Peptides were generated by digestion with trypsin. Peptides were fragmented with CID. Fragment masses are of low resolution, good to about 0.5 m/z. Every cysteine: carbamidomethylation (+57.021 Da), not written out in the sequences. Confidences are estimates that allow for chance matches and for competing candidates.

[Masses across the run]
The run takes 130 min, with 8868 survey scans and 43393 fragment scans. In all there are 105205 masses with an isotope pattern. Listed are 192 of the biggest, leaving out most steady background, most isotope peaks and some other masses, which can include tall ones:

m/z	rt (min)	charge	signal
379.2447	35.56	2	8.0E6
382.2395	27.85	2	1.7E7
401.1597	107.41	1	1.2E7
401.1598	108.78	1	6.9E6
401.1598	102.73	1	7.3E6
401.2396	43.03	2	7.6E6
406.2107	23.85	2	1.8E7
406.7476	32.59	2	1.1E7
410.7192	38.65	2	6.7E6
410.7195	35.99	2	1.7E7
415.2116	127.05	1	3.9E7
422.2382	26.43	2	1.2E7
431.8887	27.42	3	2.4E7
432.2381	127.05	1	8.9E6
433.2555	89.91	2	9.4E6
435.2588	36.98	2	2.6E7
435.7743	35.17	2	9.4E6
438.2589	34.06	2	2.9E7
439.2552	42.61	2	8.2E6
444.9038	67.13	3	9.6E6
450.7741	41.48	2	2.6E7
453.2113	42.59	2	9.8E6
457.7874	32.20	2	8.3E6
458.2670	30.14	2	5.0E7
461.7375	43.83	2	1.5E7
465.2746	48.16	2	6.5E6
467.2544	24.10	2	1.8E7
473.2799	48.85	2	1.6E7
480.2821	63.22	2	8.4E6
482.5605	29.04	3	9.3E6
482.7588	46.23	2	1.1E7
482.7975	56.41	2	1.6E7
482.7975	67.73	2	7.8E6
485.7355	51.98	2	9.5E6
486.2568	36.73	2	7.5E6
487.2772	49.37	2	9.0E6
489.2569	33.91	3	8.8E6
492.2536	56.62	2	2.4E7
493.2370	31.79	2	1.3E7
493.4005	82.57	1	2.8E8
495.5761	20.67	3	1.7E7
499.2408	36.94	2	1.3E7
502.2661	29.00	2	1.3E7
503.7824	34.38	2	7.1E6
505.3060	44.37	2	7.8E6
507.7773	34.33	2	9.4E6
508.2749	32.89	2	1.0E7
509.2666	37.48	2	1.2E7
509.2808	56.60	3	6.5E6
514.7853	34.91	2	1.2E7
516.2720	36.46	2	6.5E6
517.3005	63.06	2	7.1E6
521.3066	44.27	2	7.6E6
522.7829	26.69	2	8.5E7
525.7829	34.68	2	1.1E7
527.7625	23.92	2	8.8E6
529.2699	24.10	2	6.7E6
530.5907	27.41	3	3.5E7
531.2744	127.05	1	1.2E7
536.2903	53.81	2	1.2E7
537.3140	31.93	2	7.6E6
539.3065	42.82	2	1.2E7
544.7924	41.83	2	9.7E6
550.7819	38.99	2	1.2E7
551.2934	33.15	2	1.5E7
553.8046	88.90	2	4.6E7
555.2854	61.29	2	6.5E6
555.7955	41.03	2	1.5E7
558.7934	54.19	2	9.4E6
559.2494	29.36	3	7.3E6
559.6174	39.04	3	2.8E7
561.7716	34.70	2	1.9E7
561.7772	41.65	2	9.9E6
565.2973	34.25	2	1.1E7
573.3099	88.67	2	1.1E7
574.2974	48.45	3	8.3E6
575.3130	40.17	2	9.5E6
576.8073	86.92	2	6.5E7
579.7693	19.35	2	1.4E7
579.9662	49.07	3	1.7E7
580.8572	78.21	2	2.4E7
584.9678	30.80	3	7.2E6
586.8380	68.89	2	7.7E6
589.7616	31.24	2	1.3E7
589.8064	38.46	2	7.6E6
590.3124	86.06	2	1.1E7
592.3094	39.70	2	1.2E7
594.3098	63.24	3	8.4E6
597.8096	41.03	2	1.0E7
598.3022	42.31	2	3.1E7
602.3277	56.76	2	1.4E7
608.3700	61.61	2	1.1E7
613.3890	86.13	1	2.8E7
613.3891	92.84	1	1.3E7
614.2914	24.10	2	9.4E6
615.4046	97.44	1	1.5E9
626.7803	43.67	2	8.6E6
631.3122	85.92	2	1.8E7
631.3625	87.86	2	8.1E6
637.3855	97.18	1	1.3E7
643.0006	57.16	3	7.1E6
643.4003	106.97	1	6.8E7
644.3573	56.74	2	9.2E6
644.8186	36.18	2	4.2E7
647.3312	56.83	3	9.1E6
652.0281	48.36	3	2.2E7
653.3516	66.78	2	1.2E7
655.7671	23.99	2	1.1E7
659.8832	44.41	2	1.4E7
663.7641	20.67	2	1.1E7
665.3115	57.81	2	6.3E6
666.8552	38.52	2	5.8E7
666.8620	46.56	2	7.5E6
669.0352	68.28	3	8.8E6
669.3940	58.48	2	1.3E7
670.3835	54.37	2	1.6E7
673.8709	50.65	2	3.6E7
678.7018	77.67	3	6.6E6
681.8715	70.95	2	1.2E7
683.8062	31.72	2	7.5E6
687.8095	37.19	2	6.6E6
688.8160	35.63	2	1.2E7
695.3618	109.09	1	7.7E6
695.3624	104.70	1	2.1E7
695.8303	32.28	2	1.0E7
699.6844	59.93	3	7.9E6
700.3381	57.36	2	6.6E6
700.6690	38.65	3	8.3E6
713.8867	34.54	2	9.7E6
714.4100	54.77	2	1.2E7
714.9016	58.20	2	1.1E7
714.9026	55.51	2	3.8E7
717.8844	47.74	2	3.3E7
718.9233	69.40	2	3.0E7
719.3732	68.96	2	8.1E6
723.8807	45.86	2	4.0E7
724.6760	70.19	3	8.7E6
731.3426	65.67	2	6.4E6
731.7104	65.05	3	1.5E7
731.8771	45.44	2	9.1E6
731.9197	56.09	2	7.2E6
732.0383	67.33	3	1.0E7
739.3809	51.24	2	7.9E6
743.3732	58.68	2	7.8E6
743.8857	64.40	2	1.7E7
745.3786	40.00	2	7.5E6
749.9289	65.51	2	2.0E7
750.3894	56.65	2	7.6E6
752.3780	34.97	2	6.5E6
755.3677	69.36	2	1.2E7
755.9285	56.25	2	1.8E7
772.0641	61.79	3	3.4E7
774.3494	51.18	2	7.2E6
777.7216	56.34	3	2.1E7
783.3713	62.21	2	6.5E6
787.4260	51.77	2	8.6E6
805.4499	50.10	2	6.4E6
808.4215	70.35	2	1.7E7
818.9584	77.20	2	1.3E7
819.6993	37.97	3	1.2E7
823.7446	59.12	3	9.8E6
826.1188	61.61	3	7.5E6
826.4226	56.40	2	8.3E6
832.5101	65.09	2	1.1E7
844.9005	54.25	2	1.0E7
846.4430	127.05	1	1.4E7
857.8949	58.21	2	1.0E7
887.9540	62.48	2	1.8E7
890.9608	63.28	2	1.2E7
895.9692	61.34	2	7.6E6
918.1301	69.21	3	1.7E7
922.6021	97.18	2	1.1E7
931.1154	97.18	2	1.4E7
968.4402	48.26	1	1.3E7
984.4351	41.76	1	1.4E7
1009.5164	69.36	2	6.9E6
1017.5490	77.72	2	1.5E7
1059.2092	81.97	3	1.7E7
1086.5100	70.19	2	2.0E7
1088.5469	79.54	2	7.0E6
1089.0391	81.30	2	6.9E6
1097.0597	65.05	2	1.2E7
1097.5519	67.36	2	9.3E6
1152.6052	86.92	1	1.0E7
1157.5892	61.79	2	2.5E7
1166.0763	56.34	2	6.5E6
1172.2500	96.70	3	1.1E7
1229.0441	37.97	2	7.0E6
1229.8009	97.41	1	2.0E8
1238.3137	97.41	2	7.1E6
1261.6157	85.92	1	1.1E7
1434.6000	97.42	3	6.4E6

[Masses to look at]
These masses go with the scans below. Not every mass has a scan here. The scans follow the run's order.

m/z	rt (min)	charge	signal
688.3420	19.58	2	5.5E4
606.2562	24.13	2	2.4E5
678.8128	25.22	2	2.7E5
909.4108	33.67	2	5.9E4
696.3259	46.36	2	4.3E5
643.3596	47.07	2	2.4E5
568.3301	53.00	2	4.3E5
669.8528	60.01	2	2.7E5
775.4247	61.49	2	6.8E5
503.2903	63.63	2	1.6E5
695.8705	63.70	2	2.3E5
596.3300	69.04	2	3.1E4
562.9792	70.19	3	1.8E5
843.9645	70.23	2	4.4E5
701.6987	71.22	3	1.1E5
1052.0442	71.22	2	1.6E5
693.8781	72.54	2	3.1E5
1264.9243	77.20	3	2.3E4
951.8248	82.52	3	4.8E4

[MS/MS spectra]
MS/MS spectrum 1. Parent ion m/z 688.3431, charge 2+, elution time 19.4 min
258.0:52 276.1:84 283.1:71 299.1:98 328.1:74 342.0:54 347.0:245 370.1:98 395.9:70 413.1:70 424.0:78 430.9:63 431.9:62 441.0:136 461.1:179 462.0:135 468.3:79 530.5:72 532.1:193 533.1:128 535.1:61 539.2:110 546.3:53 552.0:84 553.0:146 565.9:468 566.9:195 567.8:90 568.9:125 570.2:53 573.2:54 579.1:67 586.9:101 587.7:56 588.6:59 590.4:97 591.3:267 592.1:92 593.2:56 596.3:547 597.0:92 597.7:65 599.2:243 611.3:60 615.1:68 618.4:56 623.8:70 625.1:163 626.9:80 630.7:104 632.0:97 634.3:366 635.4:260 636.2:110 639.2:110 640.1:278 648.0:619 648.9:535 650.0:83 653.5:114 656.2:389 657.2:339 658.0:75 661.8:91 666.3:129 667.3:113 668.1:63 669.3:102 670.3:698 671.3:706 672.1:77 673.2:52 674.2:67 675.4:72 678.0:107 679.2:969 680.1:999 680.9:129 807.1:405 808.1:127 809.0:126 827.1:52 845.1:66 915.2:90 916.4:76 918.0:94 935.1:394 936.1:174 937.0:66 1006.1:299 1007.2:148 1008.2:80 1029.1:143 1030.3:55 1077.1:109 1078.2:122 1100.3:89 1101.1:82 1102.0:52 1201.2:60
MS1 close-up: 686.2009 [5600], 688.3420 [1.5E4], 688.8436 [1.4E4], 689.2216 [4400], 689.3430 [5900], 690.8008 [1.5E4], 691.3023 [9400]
Explained peaks:
ion	m/z
y2-H2O	258.0
y2	276.1
b3	299.1
a4	342.0
y3	347.0
b4	370.1
a5	413.1
b5-NH3	424.0
b5	441.0
y4	461.1
y5	532.1
y10 2+	539.2
b6-NH3	552.0
b6	568.9
y11 2+	596.3
y7	807.1
y7 iso1	808.1
b8-NH3	827.1
b9	915.2
y8	935.1
y8 iso1	936.1
b10	1029.1
b10 iso1	1030.3
b11	1100.3
b12	1201.2
ID: IANAAQQM[+15.9949]ANATR, 60% / IANAAQQMSNATR, 35%

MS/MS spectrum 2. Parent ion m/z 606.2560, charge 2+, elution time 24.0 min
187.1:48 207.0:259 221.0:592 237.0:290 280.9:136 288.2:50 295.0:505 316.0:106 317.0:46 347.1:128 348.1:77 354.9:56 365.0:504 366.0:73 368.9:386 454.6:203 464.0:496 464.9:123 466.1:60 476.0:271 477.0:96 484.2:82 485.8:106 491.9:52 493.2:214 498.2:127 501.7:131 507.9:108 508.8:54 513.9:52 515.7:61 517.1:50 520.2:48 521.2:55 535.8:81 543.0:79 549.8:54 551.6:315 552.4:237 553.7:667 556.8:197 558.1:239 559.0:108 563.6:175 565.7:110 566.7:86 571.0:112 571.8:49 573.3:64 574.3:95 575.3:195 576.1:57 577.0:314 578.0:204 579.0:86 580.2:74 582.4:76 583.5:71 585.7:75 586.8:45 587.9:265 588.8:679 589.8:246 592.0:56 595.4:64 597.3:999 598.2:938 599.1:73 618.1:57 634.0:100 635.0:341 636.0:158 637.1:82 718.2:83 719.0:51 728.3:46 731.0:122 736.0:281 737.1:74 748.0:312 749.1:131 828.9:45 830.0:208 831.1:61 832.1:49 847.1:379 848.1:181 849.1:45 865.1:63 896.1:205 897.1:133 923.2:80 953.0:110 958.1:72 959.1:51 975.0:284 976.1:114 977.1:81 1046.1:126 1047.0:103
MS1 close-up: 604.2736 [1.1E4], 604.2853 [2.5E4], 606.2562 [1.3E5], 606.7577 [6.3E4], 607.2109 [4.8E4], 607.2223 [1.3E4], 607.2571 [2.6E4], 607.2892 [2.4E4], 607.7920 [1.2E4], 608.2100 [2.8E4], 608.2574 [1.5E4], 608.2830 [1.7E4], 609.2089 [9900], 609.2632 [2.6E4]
Explained peaks:
ion	m/z
b2	187.1
y2	237.0
b3	316.0
y3	365.0
y3 iso1	366.0
y4	464.0
y4 iso1	464.9
b4	476.0
b4 iso1	477.0
b5	577.0
precursor-H2O 2+	597.3
y6-NH3	618.1
b6	634.0
y6	635.0
y6 iso1	636.0
b7-NH3	731.0
y7	736.0
y7 iso1	737.1
b7	748.0
b7 iso1	749.1
b8-NH3	830.0
b8-NH3 iso1	831.1
b8	847.1
b8 iso1	848.1
y8	896.1
y8 iso1	897.1
b9-NH3	958.1
b9-NH3 iso1	959.1
b9	975.0
b9 iso1	976.1
b10	1046.1
b10 iso1	1047.0
ID: SVECTGNVQAM[+15.9949], 99%

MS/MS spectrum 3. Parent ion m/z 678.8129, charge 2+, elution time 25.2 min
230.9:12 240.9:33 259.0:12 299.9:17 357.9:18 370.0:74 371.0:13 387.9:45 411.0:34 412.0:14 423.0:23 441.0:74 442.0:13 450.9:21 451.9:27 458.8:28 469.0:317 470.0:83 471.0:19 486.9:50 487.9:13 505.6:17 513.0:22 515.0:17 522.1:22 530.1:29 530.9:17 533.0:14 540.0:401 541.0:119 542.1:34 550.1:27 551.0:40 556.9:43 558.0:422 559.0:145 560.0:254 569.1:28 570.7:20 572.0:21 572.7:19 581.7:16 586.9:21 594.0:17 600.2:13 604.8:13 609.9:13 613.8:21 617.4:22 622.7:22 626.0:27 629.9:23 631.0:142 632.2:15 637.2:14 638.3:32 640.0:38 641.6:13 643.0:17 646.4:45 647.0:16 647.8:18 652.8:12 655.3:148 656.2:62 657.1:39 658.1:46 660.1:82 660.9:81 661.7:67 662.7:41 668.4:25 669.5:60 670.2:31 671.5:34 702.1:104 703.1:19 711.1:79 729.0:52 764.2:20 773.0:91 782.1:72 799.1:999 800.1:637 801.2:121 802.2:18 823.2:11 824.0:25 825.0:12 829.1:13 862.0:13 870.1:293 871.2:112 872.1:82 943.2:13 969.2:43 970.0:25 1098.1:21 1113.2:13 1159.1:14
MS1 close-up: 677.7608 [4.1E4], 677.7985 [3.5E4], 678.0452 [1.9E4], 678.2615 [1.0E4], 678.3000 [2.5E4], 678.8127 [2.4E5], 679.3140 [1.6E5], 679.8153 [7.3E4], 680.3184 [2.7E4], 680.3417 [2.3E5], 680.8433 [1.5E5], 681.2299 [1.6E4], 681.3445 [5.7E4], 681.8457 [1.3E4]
Explained peaks:
ion	m/z
b2-H2O	240.9
b3-H2O	370.0
b3-H2O iso1	371.0
b4-H2O	469.0
b4-H2O iso1	470.0
b4	486.9
b4 iso1	487.9
a5	530.1
b5-H2O	540.0
b5-H2O iso1	541.0
b5	558.0
b5 iso1	559.0
y6	702.1
y6 iso1	703.1
y7-NH3	782.1
y7	799.1
y7 iso1	800.1
y8	870.1
y8 iso1	871.2
y9	969.2
y9 iso1	970.0
ID: EEEVAPPAEEEK, 99%

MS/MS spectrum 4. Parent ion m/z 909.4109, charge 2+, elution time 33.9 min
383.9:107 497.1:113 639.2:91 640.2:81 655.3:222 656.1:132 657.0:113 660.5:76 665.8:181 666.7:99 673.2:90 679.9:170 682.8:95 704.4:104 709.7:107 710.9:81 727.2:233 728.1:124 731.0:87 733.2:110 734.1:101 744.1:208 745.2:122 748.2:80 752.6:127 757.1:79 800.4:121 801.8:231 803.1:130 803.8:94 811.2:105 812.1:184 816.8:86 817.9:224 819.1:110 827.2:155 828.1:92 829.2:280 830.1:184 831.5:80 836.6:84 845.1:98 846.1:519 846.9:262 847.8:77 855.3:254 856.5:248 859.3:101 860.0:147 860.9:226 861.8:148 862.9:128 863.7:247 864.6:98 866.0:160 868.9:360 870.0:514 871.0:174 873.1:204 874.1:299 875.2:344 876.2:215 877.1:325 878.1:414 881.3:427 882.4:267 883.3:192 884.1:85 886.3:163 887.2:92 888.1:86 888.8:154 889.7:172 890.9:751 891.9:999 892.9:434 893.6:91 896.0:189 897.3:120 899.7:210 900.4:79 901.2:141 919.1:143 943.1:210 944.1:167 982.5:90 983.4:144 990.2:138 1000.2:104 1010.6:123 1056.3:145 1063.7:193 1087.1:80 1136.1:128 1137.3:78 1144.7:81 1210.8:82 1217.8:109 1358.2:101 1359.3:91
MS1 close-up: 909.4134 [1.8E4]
Explained peaks: nothing assigned
ID: no reliable match

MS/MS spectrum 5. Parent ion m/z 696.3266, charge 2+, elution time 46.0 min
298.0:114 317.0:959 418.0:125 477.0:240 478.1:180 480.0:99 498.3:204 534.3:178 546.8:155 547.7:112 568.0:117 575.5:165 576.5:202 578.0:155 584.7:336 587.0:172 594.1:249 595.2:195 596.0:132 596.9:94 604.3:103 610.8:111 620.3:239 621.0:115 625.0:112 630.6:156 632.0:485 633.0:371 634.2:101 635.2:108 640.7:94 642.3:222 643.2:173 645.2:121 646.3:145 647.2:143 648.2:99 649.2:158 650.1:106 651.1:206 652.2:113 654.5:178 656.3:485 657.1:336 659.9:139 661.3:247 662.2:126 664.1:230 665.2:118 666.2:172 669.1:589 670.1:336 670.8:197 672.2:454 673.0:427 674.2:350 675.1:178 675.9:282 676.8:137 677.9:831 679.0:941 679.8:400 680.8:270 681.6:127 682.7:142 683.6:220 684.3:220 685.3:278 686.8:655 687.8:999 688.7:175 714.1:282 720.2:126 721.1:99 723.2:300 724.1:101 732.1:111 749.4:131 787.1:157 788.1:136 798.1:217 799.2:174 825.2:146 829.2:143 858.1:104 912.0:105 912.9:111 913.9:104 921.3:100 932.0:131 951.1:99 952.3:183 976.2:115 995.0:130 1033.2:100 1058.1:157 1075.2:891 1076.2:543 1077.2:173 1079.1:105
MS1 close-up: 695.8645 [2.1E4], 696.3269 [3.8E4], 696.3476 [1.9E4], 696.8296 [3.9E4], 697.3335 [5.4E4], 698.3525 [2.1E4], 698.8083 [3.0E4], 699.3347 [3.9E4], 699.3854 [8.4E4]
Explained peaks:
ion	m/z
y3	317.0
y4	480.0
y5	594.1
b6	669.1
b6 iso1	670.1
y6	723.2
y6 iso1	724.1
ID: QAIQDLENYPSN, 95%

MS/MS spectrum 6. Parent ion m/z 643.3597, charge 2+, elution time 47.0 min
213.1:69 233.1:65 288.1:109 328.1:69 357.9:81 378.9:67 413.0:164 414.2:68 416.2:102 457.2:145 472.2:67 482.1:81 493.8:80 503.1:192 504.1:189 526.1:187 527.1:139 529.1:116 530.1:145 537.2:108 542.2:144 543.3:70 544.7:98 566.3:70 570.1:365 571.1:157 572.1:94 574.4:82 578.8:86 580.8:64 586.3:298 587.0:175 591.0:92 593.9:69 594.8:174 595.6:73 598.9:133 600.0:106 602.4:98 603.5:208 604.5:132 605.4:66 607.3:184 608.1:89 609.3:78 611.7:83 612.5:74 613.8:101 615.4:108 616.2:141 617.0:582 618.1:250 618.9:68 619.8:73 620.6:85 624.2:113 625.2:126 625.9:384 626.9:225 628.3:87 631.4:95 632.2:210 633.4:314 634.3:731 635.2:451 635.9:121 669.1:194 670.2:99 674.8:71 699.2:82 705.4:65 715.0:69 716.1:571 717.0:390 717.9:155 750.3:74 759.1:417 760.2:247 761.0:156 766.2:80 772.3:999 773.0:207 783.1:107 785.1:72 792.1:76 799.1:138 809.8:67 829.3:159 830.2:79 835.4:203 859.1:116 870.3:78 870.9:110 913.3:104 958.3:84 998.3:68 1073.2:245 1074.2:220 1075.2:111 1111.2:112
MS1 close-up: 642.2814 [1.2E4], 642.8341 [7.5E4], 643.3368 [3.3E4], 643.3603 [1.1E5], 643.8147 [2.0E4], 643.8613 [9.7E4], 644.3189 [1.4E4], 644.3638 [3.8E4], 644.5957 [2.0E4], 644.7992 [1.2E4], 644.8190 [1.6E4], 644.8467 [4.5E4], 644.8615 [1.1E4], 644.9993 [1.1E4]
Explained peaks:
ion	m/z
b3	328.1
y4	503.1
y9 2+	537.2
b5	570.1
b5 iso1	571.1
y5	617.0
y5 iso1	618.1
precursor-H2O 2+	634.3
b6	669.1
b6 iso1	670.2
y6	716.1
b7-NH3	766.2
y7	829.3
y7 iso1	830.2
b8	870.3
y8	958.3
b9	998.3
y9	1073.2
ID: LVDEIVNSQLR, 99%

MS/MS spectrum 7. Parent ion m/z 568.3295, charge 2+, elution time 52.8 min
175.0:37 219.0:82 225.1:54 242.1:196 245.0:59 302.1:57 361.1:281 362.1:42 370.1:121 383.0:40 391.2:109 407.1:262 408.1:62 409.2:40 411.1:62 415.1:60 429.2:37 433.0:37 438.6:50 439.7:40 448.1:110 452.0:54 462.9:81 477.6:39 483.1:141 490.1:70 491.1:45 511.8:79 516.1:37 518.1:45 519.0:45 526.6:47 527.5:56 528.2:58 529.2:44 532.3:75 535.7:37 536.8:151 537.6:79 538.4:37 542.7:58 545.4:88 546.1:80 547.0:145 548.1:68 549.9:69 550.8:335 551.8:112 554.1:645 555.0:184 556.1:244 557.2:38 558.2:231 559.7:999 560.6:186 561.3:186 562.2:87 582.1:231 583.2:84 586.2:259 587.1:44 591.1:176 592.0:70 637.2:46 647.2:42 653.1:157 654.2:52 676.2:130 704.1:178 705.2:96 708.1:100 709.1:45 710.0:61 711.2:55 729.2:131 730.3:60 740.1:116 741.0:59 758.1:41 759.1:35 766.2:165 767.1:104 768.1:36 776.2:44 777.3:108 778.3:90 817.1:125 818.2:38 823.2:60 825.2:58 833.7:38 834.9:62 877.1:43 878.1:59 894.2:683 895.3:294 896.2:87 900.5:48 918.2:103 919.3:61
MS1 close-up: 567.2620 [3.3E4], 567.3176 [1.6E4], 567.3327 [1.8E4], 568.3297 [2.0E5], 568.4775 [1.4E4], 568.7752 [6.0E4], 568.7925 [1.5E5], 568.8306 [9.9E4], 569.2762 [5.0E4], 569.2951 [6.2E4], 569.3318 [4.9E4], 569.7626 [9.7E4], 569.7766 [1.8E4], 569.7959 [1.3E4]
Explained peaks:
ion	m/z
b2-NH3	225.1
b2	242.1
b3	370.1
y3	391.2
b4	483.1
y4	554.1
y4 iso1	555.0
b5	582.1
b5 iso1	583.2
y5	653.1
y5 iso1	654.2
y6	766.2
y6 iso1	767.1
b7-NH3	825.2
y7	894.2
y7 iso1	895.3
ID: LQQIVYPFK, 55% / LQQLVFPYK, 20% / anything else, 25%

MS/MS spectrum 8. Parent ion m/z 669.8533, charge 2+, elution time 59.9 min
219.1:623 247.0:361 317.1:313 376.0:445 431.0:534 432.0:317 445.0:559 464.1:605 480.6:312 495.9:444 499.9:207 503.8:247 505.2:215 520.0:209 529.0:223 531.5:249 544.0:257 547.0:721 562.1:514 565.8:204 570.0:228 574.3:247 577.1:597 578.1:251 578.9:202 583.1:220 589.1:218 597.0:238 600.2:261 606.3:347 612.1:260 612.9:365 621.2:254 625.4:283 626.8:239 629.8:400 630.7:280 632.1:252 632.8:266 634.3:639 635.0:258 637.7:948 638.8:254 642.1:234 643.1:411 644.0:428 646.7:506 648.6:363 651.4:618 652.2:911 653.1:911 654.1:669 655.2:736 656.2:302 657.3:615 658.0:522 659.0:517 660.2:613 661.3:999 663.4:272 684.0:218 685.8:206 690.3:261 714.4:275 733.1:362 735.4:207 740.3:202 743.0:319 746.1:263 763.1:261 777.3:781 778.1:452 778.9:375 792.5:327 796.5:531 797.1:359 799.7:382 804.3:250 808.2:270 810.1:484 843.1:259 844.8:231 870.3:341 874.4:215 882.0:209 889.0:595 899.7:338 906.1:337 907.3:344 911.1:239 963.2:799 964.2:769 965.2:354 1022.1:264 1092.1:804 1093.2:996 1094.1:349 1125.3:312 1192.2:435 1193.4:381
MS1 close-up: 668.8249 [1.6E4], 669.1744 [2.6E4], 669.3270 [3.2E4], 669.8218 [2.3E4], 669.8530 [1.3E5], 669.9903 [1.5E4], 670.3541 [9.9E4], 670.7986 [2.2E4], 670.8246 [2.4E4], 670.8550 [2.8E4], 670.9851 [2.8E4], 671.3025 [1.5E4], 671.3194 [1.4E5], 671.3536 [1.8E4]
Explained peaks:
ion	m/z
b2	247.0
y3	317.1
b3	376.0
y4	464.1
b5-H2O	544.0
b5	562.1
y5	577.1
y5 iso1	578.1
a6	621.2
y6	690.3
y7	777.3
y7 iso1	778.1
y9	963.2
ID: FVEGESLLM[+15.9949]GLK, 99%

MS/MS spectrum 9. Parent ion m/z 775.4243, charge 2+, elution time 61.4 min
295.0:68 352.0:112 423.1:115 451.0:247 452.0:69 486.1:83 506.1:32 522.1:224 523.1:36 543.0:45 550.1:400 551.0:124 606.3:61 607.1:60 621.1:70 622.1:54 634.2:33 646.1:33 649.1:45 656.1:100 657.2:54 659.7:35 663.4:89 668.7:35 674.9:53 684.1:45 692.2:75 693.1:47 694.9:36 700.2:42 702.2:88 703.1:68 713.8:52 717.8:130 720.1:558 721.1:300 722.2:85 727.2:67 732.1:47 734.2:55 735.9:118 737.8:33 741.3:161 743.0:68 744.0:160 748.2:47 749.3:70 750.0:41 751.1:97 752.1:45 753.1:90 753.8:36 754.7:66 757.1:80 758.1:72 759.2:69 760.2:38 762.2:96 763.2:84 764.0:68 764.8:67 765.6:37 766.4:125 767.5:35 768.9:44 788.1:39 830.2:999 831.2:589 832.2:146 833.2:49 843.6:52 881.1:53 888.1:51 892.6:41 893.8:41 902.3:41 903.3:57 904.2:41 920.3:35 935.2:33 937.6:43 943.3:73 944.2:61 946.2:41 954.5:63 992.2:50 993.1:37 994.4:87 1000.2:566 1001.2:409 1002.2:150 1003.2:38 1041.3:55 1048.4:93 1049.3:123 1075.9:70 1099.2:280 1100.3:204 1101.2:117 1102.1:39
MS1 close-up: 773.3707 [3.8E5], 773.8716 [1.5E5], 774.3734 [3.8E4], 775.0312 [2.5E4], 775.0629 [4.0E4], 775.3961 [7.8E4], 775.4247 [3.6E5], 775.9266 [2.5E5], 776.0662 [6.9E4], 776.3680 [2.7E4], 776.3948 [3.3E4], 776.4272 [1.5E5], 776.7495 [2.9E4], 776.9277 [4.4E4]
Explained peaks:
ion	m/z
b2	295.0
b3	352.0
a4	423.1
b4	451.0
b4 iso1	452.0
a5	522.1
b5	550.1
b5 iso1	551.0
y6	634.2
b7-H2O	702.2
b7	720.1
b7 iso1	721.1
precursor-H2O 2+	766.4
y8	830.2
y8 iso1	831.2
y9	943.3
y10	1000.2
y10 iso1	1001.2
y11	1099.2
y11 iso1	1100.3
ID: M[+15.9949]FGVVGIPVTSVATR, 95%

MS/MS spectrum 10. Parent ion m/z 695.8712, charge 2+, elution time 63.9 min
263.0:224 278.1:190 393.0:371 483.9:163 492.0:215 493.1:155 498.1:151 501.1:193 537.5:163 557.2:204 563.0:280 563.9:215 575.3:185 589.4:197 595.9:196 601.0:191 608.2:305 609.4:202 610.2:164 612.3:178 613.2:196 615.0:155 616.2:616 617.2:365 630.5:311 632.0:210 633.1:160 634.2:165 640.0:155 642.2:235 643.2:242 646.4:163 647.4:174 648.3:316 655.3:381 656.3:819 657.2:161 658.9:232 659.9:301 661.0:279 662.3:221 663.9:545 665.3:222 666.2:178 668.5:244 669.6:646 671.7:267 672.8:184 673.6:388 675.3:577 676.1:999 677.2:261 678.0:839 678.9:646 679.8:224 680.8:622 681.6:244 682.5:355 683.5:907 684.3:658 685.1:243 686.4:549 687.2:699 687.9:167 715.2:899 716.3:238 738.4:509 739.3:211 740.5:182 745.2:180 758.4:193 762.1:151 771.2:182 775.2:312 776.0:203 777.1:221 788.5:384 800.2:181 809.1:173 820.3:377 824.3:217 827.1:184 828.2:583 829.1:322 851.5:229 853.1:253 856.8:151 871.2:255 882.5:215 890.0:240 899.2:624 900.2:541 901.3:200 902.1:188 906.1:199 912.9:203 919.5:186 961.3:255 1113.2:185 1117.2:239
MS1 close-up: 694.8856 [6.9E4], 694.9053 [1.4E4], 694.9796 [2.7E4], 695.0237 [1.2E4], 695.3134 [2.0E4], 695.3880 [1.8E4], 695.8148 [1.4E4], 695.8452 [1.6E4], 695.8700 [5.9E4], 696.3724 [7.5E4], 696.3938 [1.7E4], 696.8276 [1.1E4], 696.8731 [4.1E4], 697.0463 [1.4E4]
Explained peaks:
ion	m/z
b2	278.1
b3	393.0
b4	492.0
y4	501.1
b5	563.0
y5	616.2
b6	676.1
b6 iso1	677.2
precursor-H2O 2+	686.4
y6	715.2
y6 iso1	716.3
b7	775.2
y7	828.2
y7 iso1	829.1
y8	899.2
ID: NYDVAIVDNLVR, 99%

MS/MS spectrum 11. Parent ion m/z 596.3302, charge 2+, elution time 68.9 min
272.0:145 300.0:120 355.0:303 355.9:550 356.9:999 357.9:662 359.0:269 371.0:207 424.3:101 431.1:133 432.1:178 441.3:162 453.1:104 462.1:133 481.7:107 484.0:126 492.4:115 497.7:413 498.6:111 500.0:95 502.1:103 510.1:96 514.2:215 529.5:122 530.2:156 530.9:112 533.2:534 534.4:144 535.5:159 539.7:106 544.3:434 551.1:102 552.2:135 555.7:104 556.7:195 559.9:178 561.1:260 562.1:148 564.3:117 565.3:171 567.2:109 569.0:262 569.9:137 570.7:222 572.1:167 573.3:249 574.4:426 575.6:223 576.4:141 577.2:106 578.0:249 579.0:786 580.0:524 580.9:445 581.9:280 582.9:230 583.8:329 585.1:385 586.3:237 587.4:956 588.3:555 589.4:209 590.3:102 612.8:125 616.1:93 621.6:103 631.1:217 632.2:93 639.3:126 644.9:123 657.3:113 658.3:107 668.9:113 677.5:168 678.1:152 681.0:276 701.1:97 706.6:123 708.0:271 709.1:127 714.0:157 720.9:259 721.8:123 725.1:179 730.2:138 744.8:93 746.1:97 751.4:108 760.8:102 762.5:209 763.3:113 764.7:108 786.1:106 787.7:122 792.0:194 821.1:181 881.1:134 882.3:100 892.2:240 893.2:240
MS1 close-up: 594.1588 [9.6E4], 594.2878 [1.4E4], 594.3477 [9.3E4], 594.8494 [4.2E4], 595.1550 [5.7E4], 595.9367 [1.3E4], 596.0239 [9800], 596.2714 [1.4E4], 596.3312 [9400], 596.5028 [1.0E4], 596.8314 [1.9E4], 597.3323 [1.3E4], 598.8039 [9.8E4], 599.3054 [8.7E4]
Explained peaks:
ion	m/z
a2	272.0
b2	300.0
y6 2+	355.0
b3	371.0
y4	462.1
b4	484.0
y5	561.1
precursor-H2O 2+	587.4
b5	631.1
b5 iso1	632.2
y6	708.0
y6 iso1	709.1
b6	730.2
y7	821.1
y8	892.2
ID: WLALFVEGTR, 85% / anything else, 15%

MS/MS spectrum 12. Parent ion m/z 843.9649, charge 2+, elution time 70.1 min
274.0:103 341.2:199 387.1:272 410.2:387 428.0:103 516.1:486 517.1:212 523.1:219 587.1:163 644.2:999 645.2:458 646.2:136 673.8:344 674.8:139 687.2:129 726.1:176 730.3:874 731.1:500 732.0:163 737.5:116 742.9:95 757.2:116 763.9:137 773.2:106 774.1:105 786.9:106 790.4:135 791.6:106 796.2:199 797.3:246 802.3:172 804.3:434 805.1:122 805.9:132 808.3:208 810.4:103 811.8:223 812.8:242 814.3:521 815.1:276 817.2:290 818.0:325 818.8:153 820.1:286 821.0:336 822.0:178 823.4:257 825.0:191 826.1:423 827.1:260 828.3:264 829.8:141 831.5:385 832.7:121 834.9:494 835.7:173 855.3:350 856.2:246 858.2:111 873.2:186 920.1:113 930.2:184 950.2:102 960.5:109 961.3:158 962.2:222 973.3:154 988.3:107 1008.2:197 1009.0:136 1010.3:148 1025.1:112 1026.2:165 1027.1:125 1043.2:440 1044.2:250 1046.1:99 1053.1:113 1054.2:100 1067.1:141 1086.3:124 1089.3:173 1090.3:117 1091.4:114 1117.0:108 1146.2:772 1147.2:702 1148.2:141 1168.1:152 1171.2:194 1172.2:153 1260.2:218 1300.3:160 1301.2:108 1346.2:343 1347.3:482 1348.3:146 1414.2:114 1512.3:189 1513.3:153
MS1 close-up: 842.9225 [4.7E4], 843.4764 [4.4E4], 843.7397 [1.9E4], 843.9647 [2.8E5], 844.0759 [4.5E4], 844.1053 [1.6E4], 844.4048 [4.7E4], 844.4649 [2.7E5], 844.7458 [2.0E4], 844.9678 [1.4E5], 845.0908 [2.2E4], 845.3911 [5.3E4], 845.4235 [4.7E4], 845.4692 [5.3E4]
Explained peaks:
ion	m/z
y2	274.0
y3	387.1
b4	428.0
y4	516.1
y4 iso1	517.1
b5-H2O	523.1
y5	587.1
y6	644.2
y6 iso1	645.2
y13 2+	673.8
b7	726.1
y14 2+	730.3
y7	757.2
y15 2+	786.9
y8-NH3	797.3
y8	814.3
y8 iso1	815.1
precursor-H2O 2+	834.9
b8-H2O	855.3
b8	873.2
y9	961.3
y10	1089.3
y10 iso1	1090.3
ID: NLLSLGQM[+15.9949]GLGAELVR, 99%

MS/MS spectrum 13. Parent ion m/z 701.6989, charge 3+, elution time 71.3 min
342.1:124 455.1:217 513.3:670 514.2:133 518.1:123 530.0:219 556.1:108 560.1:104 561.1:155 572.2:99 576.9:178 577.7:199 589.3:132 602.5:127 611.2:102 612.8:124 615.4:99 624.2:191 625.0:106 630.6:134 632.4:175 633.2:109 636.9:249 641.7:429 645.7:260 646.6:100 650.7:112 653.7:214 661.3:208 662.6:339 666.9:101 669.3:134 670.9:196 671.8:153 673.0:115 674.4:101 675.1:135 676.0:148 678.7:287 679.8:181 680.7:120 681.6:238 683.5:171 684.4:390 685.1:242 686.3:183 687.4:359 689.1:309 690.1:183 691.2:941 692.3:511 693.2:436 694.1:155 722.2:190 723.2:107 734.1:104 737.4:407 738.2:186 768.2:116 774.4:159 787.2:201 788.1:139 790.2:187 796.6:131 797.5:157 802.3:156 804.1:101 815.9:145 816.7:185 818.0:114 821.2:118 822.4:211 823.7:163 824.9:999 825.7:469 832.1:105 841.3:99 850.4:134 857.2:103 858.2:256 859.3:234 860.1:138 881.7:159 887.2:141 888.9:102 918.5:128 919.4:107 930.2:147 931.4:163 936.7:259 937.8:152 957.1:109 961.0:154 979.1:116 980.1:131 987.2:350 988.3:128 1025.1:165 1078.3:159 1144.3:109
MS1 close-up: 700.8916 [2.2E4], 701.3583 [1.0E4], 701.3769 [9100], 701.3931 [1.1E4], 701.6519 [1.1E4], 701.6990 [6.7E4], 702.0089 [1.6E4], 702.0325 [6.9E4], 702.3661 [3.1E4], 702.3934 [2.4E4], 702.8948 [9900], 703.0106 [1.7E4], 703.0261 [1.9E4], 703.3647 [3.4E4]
Explained peaks:
ion	m/z
b3	342.1
y8 2+	513.3
y10 2+	641.7
y11 2+	691.2
y13 2+	796.6
y14 2+	824.9
y15 2+	881.7
ID: LDLIGPIVEQPEYNM[+15.9949]LSR, 85% / anything else, 15%

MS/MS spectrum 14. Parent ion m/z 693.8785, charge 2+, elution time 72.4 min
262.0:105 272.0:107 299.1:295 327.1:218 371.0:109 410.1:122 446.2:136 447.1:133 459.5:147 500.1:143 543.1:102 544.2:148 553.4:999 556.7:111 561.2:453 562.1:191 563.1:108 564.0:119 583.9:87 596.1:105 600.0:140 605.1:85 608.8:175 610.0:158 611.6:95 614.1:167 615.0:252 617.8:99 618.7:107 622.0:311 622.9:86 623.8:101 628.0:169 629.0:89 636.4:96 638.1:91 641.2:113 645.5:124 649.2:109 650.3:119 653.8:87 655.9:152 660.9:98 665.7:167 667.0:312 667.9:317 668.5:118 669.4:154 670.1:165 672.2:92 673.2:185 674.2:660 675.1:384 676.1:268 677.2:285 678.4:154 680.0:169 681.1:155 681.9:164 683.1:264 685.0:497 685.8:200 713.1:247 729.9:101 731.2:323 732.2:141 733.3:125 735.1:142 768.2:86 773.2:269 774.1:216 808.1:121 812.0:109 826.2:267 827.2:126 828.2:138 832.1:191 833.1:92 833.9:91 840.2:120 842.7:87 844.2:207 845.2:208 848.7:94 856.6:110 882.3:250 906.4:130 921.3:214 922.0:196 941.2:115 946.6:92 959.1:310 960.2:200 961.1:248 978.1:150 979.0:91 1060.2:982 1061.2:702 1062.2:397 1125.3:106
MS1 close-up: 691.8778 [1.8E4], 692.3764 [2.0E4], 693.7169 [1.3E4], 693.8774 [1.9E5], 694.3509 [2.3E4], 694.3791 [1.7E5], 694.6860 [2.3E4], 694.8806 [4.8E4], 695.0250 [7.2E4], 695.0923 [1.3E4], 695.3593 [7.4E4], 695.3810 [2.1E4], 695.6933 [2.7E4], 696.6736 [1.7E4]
Explained peaks:
ion	m/z
y2	262.0
b4	327.1
b5-H2O	410.1
y4	446.2
b6	543.1
y5	561.2
y5 iso1	562.1
b7-H2O	596.1
b7	614.1
y6	674.2
y6 iso1	675.1
precursor-H2O 2+	685.0
b8	713.1
y7	773.2
b9	826.2
b9 iso1	827.2
y8	844.2
b10	941.2
y9	959.1
y9 iso1	960.2
y10	1060.2
y10 iso1	1061.2
b12	1125.3
ID: GLGVTDAVLDALDK, 99%

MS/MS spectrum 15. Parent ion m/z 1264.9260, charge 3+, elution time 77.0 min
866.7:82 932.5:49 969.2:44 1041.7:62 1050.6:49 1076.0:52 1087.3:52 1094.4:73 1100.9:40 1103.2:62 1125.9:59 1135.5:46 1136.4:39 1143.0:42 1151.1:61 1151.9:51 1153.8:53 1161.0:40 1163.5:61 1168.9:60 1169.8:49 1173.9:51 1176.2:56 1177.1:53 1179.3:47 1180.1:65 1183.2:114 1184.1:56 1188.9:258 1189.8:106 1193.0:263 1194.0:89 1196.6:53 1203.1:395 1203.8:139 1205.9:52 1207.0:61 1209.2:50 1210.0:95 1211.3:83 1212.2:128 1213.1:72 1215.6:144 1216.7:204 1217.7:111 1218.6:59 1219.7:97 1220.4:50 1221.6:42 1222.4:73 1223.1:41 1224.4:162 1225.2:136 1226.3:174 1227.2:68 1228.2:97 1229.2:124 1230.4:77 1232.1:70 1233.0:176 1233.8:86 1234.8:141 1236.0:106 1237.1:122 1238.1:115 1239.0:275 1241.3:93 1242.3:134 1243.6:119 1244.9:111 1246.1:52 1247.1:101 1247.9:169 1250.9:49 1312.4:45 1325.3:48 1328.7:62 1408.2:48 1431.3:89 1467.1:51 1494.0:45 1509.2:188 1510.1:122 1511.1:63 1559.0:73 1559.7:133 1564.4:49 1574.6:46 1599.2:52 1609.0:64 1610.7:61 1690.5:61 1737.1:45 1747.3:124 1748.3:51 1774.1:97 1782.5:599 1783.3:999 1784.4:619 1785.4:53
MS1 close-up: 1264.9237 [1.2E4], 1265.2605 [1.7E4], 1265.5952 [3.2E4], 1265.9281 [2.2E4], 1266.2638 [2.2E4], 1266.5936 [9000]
Explained peaks:
ion	m/z
b9	932.5
b21 2+	1193.0
y32 3+	1203.1
b22 2+	1237.1
y22 2+	1241.3
y25 2+	1431.3
y27 2+	1509.2
y28 2+	1559.0
b31 2+	1747.3
b32 2+	1782.5
ID: DAPM[+15.9949]FVVGVNEHEYKPDLDIVSNASCTTNCLAPL, 70% / anything else, 30%

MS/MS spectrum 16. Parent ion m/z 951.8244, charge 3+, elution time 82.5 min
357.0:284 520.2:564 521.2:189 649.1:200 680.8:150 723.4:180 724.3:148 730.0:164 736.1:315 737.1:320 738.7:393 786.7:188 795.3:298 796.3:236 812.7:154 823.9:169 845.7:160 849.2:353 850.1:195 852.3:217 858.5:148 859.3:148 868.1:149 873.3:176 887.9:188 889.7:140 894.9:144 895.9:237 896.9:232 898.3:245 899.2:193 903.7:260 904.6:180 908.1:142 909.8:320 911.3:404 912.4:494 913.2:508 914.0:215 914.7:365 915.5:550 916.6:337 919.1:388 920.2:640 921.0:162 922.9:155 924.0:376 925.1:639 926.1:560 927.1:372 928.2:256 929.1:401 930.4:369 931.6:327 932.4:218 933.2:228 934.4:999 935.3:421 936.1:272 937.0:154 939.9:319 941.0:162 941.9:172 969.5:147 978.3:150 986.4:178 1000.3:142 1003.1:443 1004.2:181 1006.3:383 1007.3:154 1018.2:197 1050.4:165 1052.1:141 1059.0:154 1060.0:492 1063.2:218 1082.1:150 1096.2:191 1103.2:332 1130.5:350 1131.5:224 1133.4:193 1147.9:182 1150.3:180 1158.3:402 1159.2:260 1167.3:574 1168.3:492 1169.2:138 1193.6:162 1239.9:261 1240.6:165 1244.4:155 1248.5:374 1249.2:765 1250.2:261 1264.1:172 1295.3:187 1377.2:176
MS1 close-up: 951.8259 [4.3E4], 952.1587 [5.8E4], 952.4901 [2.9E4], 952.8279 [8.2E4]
Explained peaks:
ion	m/z
y4	520.2
y4 iso1	521.2
b13-H2O 2+ or y13-H2O 2+	730.0
y13 2+ or b13 2+	738.7
b14 2+	795.3
y14 2+	812.7
b16 2+	895.9
y16 2+	934.4
b9-NH3	969.5
b9	986.4
b18 2+	1003.1
b19 2+	1060.0
b20 2+	1103.2
y22 2+ or b22 2+	1249.2
ID: DKLIDQSGEPFFVLNSDVISEYPLK, 99%

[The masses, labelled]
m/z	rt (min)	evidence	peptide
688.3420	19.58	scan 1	IANAAQQM[+15.9949]ANATR (uncertain)
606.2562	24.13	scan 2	SVECTGNVQAM[+15.9949]
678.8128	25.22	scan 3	EEEVAPPAEEEK
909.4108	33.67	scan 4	unknown
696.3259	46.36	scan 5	QAIQDLENYPSN
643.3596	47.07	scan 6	LVDEIVNSQLR
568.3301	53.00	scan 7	LQQIVYPFK (uncertain)
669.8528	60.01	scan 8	FVEGESLLM[+15.9949]GLK
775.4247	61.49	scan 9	M[+15.9949]FGVVGIPVTSVATR
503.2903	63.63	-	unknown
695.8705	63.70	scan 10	NYDVAIVDNLVR
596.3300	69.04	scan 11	WLALFVEGTR
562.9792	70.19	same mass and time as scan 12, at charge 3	NLLSLGQM[+15.9949]GLGAELVR
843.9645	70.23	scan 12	NLLSLGQM[+15.9949]GLGAELVR
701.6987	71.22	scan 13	LDLIGPIVEQPEYNM[+15.9949]LSR
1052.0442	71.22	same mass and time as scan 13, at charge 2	LDLIGPIVEQPEYNM[+15.9949]LSR
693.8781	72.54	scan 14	GLGVTDAVLDALDK
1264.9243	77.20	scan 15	DAPM[+15.9949]FVVGVNEHEYKPDLDIVSNASCTTNCLAPL (uncertain)
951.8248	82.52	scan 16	DKLIDQSGEPFFVLNSDVISEYPLK